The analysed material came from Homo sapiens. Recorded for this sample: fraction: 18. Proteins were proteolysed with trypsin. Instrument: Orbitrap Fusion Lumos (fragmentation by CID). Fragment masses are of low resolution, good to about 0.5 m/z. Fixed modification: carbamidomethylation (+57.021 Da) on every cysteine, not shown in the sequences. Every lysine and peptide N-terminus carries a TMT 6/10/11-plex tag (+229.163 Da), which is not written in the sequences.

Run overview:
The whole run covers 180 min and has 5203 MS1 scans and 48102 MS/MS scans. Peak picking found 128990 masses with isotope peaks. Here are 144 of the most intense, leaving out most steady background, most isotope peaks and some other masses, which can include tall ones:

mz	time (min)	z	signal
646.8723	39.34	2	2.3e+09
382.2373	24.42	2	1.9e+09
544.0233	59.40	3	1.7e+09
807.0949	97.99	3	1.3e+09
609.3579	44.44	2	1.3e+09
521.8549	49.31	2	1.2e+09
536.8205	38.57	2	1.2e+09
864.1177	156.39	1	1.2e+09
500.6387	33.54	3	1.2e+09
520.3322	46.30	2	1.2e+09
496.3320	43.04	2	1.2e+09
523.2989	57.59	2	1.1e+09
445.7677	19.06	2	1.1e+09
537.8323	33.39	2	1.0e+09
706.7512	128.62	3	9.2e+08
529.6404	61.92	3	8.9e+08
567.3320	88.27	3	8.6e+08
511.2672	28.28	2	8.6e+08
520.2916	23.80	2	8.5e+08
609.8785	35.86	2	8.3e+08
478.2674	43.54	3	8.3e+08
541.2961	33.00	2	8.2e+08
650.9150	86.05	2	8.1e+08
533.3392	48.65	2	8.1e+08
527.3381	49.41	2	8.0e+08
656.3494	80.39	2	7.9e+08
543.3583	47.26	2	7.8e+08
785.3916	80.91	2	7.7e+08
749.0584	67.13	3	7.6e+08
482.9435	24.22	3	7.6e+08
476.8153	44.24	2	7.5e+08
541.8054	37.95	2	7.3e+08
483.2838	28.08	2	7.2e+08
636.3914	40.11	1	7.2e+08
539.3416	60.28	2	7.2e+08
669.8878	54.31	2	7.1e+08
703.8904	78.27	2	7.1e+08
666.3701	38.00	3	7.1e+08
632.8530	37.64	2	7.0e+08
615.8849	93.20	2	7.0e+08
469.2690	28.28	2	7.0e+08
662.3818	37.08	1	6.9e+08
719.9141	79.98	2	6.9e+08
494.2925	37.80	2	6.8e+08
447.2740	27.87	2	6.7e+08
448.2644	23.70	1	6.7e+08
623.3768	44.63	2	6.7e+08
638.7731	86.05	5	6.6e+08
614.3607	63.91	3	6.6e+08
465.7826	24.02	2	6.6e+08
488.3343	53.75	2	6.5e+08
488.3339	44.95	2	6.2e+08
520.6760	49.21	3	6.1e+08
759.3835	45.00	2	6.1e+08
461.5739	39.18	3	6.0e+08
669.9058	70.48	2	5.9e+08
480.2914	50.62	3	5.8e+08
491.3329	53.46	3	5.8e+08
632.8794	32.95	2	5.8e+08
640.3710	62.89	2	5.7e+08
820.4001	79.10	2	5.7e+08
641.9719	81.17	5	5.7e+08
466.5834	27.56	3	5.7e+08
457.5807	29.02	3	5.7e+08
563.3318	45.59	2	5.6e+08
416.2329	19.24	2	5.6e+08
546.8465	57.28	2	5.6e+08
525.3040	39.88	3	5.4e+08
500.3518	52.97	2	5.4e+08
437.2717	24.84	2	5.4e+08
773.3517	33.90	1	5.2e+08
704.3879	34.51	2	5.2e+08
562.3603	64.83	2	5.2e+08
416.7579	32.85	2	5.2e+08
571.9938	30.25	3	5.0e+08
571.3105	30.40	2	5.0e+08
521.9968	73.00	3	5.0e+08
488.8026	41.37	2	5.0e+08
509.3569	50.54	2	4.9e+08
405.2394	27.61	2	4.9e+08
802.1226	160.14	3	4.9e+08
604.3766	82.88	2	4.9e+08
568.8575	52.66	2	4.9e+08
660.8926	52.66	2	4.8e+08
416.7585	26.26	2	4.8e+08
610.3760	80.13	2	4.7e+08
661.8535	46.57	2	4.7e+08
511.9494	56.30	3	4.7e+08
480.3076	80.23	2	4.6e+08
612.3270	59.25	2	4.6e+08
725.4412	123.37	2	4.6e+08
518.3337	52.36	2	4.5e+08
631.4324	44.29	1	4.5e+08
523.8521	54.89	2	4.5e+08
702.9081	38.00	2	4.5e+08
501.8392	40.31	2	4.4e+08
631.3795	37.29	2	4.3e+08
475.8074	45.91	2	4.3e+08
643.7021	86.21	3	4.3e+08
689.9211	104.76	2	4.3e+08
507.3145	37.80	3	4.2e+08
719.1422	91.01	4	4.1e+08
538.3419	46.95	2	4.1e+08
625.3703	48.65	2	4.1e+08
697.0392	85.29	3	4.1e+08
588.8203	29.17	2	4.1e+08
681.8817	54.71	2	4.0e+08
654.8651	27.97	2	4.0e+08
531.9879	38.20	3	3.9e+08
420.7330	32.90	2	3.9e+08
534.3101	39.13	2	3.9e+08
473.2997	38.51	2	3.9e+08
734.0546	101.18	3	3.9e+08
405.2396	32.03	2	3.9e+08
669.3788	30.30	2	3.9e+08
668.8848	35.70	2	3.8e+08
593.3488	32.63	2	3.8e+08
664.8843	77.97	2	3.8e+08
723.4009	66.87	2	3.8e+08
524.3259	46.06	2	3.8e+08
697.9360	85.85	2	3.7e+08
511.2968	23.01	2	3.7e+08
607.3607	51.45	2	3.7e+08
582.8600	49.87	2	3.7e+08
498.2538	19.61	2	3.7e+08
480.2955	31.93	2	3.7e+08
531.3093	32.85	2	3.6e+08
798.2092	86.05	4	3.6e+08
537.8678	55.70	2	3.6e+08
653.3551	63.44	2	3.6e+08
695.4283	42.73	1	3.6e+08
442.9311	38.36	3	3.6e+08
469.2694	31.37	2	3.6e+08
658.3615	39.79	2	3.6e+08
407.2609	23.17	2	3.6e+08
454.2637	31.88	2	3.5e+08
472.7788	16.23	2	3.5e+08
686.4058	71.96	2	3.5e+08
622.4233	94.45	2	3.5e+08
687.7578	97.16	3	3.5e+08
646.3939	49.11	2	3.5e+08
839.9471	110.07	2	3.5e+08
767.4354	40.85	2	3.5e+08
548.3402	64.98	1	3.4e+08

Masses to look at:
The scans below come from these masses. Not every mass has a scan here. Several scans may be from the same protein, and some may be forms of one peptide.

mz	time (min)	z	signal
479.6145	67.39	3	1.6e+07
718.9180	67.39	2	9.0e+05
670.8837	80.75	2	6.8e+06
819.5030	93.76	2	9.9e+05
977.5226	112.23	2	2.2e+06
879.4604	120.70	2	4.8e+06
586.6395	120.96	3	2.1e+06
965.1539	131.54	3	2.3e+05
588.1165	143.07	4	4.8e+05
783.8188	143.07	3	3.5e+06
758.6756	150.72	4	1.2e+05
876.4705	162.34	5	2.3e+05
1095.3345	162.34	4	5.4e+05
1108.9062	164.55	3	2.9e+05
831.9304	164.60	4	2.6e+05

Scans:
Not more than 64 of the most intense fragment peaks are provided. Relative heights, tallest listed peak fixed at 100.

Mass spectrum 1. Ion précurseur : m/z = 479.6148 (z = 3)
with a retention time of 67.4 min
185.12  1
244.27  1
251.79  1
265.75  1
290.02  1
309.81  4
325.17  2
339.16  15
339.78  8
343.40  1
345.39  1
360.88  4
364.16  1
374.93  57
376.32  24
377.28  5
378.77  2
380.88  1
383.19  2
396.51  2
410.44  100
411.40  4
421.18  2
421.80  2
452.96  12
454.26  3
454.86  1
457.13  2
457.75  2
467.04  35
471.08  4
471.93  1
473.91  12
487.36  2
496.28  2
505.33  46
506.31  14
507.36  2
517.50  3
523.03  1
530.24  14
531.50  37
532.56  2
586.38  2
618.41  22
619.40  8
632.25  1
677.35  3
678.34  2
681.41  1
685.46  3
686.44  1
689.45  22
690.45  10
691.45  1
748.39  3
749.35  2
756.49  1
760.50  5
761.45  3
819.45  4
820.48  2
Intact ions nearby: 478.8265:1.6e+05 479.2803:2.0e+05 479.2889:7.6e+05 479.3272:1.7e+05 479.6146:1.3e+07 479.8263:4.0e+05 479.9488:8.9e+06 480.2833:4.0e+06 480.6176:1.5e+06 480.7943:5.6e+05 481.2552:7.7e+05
Top hit: YHFAALEK (99%)
From: CWF19-like protein 1 (CWF19L1, Q69YN2)
Matched peaks: b5++ at 410.44; b4++ at 374.93; y2+ at 505.33; b7++ at 531.50; b6++ at 467.04; y1+ at 376.32; y4+ at 689.45; y3+ at 618.41; b3++ at 339.16; b2+ at 530.24; y2+ isotope at 506.31; parent-H2O+++ at 473.91; y4+ isotope at 690.45; y3+ isotope at 619.40; y5+ at 760.50; y1+ isotope at 377.28; b5+ at 819.45; y3++ at 309.81; b4+ at 748.39; b3+ at 677.35; y6++ at 454.26; y5+ isotope at 761.45; b5+ isotope at 820.48; b6-H2O++ at 457.75; y2-H2O+ at 487.36

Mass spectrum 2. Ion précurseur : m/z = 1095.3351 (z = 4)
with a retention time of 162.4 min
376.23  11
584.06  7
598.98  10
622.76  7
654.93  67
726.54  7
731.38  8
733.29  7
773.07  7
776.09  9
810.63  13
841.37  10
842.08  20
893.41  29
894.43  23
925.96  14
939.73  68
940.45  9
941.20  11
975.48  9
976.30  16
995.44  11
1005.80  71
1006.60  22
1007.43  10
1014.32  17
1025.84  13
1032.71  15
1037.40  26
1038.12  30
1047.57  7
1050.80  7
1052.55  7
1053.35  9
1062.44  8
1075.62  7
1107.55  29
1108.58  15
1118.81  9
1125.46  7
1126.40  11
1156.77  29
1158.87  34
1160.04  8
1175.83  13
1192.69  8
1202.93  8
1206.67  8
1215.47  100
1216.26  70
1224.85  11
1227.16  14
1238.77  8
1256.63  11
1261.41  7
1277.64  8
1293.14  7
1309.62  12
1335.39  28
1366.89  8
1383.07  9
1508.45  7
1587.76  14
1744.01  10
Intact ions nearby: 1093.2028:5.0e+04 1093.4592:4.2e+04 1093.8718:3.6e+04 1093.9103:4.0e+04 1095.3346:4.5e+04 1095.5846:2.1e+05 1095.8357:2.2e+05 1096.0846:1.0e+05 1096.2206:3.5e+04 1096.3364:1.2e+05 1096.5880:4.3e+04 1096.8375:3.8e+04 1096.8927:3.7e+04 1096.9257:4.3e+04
Top hit: YGIRDDM[Oxidation]VLPFEPVPVIEIPGFGNLSAVTICDELK (90%)
From: Leucine--tRNA ligase, cytoplasmic (LARS1, Q9P2J5)
Matched peaks: b19++ at 1215.47; b14++ at 939.73; b9++ at 654.93; b18++ at 1158.87; y7+ at 1107.55; y5+ at 893.41; b16++ at 1037.40; y7+ isotope at 1108.58; y1+ at 376.23; b12++ at 841.37; y16++ at 975.48; y20++ at 1202.93; y8+ at 1206.67; y9+ at 1277.64; y4+ at 733.29

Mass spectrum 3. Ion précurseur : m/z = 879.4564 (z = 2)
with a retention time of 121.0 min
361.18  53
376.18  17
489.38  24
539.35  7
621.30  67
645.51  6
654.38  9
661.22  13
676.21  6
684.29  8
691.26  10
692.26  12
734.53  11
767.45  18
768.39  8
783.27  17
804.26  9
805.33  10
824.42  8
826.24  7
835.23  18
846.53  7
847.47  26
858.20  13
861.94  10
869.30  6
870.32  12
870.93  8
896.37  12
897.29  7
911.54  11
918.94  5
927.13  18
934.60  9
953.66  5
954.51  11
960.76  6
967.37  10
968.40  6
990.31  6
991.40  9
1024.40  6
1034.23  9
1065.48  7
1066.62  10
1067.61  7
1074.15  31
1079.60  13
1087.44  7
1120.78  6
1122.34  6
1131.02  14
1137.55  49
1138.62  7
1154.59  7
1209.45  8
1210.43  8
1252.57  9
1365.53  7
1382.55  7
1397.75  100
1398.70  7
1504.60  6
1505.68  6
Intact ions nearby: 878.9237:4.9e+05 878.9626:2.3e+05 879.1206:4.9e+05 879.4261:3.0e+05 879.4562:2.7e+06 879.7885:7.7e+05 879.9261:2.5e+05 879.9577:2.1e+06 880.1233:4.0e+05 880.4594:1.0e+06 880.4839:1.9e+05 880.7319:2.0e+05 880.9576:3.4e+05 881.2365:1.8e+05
Top hit: YLDLISYGQDWR (99%)
From: Beta-hexosaminidase subunit beta (HEXB, P07686)
Matched peaks: b10+ at 1397.75; b3+ at 621.30; y2+ at 361.18; y9+ at 1137.55; b5+ at 847.47; y5+ at 661.22; b7-H2O+ at 1079.60; parent-H2O++ at 870.32; y7+ at 911.54; b4+ at 734.53; b6+ at 934.60; y10+ at 1252.57; y6+ at 824.42; y9+ isotope at 1138.62; b8+ at 1154.59; y11+ at 1365.53; b10+ isotope at 1398.70; y8+ at 1024.40

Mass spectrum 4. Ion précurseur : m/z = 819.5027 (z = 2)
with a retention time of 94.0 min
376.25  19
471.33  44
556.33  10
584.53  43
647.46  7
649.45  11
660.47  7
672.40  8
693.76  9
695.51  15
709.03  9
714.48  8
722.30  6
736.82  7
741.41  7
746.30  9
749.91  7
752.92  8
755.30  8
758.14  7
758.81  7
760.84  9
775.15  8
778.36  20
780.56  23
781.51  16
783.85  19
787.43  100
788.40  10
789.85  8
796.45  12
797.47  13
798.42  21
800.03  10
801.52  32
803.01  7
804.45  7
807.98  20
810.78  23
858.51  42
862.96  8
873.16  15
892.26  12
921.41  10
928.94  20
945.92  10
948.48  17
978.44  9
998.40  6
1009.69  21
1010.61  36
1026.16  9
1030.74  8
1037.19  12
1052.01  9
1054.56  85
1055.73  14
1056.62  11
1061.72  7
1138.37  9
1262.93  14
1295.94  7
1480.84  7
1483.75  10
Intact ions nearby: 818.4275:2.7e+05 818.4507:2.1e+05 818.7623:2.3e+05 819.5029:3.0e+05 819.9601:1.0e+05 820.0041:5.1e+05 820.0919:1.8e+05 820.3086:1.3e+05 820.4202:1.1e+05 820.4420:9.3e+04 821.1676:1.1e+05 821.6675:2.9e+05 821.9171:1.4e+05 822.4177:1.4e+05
Top hit: IQLPVPNAAEK (98%)
From: Protein CLEC16A (CLEC16A, Q2KHT3)
Matched peaks: y8+ at 1054.56; b2+ at 471.33; y9++ or b3+ at 584.53; y6+ at 858.51; parent-H2O++ at 810.78; b5+ at 780.56; y1+ at 376.25; y8+ isotope at 1055.73; a3+ at 556.33; y10+ at 1295.94; y4+ at 647.46

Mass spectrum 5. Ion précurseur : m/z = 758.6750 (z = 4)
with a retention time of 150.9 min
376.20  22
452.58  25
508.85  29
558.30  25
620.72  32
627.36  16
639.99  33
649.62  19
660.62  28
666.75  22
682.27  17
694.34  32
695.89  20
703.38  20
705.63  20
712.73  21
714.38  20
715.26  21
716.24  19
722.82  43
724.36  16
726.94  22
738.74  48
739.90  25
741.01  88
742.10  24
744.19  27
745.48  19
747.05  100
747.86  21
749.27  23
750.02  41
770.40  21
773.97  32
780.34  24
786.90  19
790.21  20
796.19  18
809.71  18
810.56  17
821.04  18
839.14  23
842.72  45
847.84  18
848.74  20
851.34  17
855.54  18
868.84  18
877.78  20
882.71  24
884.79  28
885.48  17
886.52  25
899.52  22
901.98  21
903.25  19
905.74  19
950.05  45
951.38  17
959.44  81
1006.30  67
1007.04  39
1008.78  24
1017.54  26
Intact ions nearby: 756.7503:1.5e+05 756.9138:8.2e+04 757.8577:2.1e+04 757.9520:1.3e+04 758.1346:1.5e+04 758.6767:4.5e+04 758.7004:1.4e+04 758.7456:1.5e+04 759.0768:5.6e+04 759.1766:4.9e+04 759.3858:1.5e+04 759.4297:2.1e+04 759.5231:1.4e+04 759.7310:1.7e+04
Top hit: AVLM[Oxidation]ENIVYLTNSLELEHIEVK (90%)
From: Leucine--tRNA ligase, cytoplasmic (LARS1, Q9P2J5)
Matched peaks: b11++ at 747.05; y14++ or b15-H2O++ at 959.44; y14+++ or b9++ at 639.99; y15++ at 1008.78; y1+ at 376.20; y11++ at 770.40; y13++ at 877.78; y12++ at 821.04; b6-H2O+ at 885.48

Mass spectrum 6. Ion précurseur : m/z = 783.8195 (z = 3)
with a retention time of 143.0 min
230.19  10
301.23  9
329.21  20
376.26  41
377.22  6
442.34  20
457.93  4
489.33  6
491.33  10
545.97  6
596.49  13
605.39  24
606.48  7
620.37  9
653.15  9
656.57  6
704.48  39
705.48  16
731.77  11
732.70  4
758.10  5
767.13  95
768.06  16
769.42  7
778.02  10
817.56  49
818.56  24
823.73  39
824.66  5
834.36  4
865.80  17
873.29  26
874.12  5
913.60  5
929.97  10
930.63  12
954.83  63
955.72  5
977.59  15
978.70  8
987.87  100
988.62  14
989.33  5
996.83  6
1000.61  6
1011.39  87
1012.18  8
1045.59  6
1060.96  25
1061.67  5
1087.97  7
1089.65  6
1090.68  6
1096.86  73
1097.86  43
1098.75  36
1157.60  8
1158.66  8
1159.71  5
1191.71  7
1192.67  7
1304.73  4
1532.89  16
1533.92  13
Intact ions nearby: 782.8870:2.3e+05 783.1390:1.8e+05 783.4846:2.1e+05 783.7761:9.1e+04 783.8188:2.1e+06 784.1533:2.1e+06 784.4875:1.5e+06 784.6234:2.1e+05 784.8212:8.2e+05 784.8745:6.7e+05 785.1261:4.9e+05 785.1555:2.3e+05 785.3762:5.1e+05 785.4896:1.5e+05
Top hit: VIYVLPMLTIKEDK (99%)
From: Leucine--tRNA ligase, cytoplasmic (LARS1, Q9P2J5)
Matched peaks: b13++ at 987.87; y9++ at 767.13; y13++ at 1011.39; y12++ at 954.83; b5+ at 817.56; y1+ at 376.26; y10++ at 823.73; b4+ at 704.48; y11++ at 873.29; b5+ isotope at 818.56; b3+ at 605.39; b2+ at 442.34; b1+ at 329.21; b11++ at 865.80; b4+ isotope at 705.48; y9+ at 1532.89; y4+ at 977.59; y6++ at 596.49; y9+ isotope at 1533.92; parent-H2O+++ at 778.02; y2+ at 491.33; b12++ at 929.97; a1+ at 301.23; y7++ at 653.15; y3+ at 620.37; y6+ at 1191.71; b3+ isotope at 606.48; y1+ isotope at 377.22; y5+ at 1090.68; y5++ at 545.97; y4++ at 489.33; b7+ at 1045.59; y9-H2O++ at 758.10; y7+ at 1304.73

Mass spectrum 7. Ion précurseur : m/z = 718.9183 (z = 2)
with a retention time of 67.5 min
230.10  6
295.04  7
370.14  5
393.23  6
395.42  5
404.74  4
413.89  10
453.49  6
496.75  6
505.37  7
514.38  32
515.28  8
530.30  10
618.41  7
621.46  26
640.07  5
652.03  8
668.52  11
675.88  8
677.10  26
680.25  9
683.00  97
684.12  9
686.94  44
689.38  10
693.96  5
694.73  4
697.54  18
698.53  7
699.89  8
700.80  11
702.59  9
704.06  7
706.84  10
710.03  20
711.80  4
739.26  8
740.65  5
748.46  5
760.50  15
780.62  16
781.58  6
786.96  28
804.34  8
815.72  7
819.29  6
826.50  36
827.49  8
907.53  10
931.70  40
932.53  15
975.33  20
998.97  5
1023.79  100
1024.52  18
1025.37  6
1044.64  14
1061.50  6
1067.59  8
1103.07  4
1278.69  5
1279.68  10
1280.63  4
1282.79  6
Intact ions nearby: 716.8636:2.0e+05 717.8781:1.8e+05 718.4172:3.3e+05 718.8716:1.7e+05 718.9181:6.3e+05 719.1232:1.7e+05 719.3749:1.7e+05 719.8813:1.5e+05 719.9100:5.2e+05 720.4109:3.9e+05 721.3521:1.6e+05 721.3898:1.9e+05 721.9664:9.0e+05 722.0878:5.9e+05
Same neutral mass as scan 1, in a different charge state and at about the same time. The peaks in common include that scan's b2+, b4+, y2+, y3+, y4+ and y5+.
Top hit: YHFAALEK (99%)
From: CWF19-like protein 1 (CWF19L1, Q69YN2)
Matched peaks: parent-H2O++ at 710.03; y5+ at 760.50; b6+ at 932.53; y7+ at 1044.64; y4+ at 689.38; b2+ at 530.30; y6+ at 907.53; y3+ at 618.41; y2+ at 505.37; b7+ at 1061.50; b1+ at 393.23; b4+ at 748.46

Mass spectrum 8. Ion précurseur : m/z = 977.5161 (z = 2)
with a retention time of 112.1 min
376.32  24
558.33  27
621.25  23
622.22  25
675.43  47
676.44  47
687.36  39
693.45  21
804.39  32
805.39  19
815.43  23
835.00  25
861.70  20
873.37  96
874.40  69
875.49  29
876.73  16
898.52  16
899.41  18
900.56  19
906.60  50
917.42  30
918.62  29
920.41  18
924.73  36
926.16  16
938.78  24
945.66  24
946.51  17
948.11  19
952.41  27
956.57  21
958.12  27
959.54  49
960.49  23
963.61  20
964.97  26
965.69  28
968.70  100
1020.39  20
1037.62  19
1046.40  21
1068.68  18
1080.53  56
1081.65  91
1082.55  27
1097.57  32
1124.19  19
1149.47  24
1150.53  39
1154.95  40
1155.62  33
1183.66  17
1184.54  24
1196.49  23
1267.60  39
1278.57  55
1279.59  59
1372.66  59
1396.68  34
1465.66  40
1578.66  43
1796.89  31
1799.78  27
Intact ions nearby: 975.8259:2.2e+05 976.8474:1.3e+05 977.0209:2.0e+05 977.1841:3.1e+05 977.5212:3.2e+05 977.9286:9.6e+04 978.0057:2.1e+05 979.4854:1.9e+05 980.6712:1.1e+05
Top hit: unidentified

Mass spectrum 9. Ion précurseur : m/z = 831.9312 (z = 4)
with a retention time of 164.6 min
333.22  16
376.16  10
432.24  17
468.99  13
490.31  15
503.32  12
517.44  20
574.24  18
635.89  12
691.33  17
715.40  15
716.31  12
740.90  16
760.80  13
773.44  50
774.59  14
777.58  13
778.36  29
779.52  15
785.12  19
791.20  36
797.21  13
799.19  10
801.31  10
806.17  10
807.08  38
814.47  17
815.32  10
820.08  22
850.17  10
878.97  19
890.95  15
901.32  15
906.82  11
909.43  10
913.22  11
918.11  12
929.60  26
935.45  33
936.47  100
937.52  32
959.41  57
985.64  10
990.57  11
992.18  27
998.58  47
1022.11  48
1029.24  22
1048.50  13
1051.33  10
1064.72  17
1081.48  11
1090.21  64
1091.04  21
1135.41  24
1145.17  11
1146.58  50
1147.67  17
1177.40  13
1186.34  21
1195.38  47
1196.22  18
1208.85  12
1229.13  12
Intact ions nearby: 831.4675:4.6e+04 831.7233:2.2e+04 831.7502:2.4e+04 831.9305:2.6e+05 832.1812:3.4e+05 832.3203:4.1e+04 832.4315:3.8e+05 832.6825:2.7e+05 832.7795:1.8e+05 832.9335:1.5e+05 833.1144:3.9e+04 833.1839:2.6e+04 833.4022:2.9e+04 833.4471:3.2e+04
Top hit: FLPEGYPLPLDLEQQAVEFMSTSAVASR (90%)
From: Rap guanine nucleotide exchange factor 1 (RAPGEF1, Q13905)
Matched peaks: b6+ at 936.47; y20++ at 1090.21; b8+ or y21++ at 1146.58; b5+ at 773.44; y22++ at 1195.38; b6+ isotope at 937.52; y8+ at 778.36; b18++ at 1135.41; y7+ at 691.33; y4+ at 432.24; y3+ at 333.22; b2+ at 490.31; y8+ isotope at 779.52; b5+ isotope at 774.59; b19++ at 1208.85; y5+ at 503.32; y9+ at 909.43; b15++ at 985.64

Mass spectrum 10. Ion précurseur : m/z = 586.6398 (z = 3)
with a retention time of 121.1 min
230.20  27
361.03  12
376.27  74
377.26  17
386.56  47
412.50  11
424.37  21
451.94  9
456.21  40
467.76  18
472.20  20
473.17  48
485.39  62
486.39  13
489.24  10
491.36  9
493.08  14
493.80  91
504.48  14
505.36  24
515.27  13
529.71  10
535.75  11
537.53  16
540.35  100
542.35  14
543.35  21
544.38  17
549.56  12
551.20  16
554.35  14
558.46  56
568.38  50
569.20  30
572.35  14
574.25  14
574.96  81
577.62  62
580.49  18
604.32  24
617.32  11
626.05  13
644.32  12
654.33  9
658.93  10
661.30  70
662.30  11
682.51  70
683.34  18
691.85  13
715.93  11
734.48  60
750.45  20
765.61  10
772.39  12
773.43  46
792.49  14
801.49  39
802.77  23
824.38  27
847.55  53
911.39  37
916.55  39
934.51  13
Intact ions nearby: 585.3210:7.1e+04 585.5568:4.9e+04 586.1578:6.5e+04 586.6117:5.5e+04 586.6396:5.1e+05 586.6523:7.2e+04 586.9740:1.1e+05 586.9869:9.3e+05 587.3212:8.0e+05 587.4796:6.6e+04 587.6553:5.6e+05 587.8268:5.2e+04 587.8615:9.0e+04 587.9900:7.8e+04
Same neutral mass as scan 3, in a different charge state and at about the same time. Recurring here: that scan's b4+, b5+, b6+, y5+, y6+ and y7+.
Top hit: YLDLISYGQDWR (98%)
From: Beta-hexosaminidase subunit beta (HEXB, P07686)
Matched peaks: b7-H2O++ at 540.35; y5+ at 661.30; b4+ at 734.48; b5+ at 847.55; y7++ at 456.21; y7+ at 911.39; y6+ at 824.38; y4+ at 604.32; b6++ at 467.76; b11++ at 792.49; b6+ at 934.51; b7++ at 549.56; y5-NH3+ at 644.32; y5+ isotope at 662.30

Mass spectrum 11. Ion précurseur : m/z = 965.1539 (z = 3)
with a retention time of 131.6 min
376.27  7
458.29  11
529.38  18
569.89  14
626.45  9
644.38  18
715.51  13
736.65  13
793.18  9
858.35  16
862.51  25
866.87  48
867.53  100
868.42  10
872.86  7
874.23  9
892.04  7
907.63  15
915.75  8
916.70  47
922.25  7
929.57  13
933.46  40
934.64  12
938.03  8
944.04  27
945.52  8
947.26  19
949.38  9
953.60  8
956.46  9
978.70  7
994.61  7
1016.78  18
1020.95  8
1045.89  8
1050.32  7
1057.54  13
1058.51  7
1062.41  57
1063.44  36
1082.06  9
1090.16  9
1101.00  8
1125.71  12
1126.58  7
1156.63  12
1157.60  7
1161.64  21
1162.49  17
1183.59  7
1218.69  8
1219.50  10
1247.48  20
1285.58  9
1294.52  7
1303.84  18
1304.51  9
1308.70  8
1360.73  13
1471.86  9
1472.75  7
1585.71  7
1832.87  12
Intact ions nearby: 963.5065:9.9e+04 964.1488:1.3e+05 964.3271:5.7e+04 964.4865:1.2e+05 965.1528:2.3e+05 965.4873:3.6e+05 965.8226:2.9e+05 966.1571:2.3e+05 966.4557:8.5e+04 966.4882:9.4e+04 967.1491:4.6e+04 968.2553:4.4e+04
Top hit: LALADAGDTVEDANFVEAM[Oxidation]ADAGILR (99%)
From: Leucine--tRNA ligase, cytoplasmic (LARS1, Q9P2J5)
Matched peaks: y10+ at 1062.41; b15++ at 866.87; b16++ at 916.70; y9+ at 933.46; y10+ isotope at 1063.44; y8+ at 862.51; y11+ at 1161.64; b23++ at 1247.48; b24++ at 1303.84; y6+ at 644.38; y5+ at 529.38; b18++ at 1016.78; y11+ isotope at 1162.49; b16-H2O++ at 907.63; b9+ at 1057.54; y7+ at 715.51; b13++ at 736.65; b10+ at 1156.63; b20++ at 1125.71; y9+ isotope at 934.64; y4+ at 458.29; y21-H2O++ at 1082.06; b13+ at 1471.86; b19++ at 1090.16; b11+ at 1285.58; y6-H2O+ at 626.45; b8+ at 956.46; y12+ at 1308.70; b22++ at 1218.69; b24-H2O++ at 1294.52; b10+ isotope at 1157.60; b13+ isotope at 1472.75; b9+ isotope at 1058.51; b14+ at 1585.71

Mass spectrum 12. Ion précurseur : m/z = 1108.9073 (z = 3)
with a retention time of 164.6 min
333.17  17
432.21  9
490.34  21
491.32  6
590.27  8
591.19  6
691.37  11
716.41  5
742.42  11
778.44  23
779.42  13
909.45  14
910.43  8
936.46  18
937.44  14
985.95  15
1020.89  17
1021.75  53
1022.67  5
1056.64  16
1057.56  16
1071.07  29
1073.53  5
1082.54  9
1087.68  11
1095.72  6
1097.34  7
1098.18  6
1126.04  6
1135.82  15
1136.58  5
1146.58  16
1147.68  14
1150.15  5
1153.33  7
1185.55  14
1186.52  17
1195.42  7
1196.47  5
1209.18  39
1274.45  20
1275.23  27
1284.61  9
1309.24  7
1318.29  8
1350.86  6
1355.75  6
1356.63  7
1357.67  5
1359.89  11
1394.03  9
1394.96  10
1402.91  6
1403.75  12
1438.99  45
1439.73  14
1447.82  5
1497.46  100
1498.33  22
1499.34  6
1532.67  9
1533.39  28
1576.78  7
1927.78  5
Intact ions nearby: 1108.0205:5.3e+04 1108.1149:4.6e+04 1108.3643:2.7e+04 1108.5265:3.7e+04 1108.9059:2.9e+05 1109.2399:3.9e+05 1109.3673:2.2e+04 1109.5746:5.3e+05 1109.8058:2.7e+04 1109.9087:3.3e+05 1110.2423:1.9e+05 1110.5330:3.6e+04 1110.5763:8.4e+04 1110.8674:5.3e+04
Same neutral mass as scan 9, at another charge and at about the same time. Recurring here: that scan's b6+, b15++, y3+, y4+, y7+, y8+, y9+ and y22++.
Top hit: FLPEGYPLPLDLEQQAVEFMSTSAVASR (99%)
From: Rap guanine nucleotide exchange factor 1 (RAPGEF1, Q13905)
Matched peaks: b17++ at 1071.07; y8+ at 778.44; b2+ at 490.34; b20++ at 1274.45; b6+ at 936.46; b16++ at 1020.89; y3+ at 333.17; y10+ at 1056.64; y21++ or b8+ at 1146.58; b15++ at 985.95; y11+ at 1185.55; y9+ at 909.45; y8+ isotope at 779.42; y14++ at 742.42; y7+ at 691.37; y4+ at 432.21; y12+ at 1284.61; b26++ at 1532.67; y6+ at 590.27; y9+ isotope at 910.43; b10+ at 1356.63; y22++ at 1195.42; b18-H2O++ at 1126.04; b2+ isotope at 491.32; y13+ at 1355.75; b23-H2O++ at 1402.91; b10+ isotope at 1357.67; b4+ at 716.41

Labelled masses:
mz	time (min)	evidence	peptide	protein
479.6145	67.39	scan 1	YHFAALEK	CWF19L1
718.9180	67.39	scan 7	YHFAALEK	CWF19L1
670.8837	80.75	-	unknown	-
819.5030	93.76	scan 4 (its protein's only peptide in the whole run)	IQLPVPNAAEK	CLEC16A (rests on one peptide)
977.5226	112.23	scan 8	unknown	-
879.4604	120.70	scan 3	YLDLISYGQDWR	HEXB
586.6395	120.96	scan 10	YLDLISYGQDWR	HEXB
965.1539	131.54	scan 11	LALADAGDTVEDANFVEAM[Oxidation]ADAGILR	LARS1
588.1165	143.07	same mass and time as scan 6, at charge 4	VIYVLPMLTIKEDK	LARS1
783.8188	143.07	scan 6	VIYVLPMLTIKEDK	LARS1
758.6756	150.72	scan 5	AVLM[Oxidation]ENIVYLTNSLELEHIEVK	LARS1
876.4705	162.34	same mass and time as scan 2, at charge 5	YGIRDDM[Oxidation]VLPFEPVPVIEIPGFGNLSAVTICDELK	LARS1
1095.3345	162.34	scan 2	YGIRDDM[Oxidation]VLPFEPVPVIEIPGFGNLSAVTICDELK	LARS1
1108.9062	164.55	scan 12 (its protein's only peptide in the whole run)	FLPEGYPLPLDLEQQAVEFMSTSAVASR	RAPGEF1 (rests on one peptide)
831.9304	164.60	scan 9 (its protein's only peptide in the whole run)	FLPEGYPLPLDLEQQAVEFMSTSAVASR	RAPGEF1 (rests on one peptide)

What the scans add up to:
- Scans 2, 5, 6 and 11: 4 peptides of Leucine--tRNA ligase, cytoplasmic (LARS1, Q9P2J5). These scans cover residues 371-384, 416-450, 741-766 and 1018-1039 of its 1176 residues.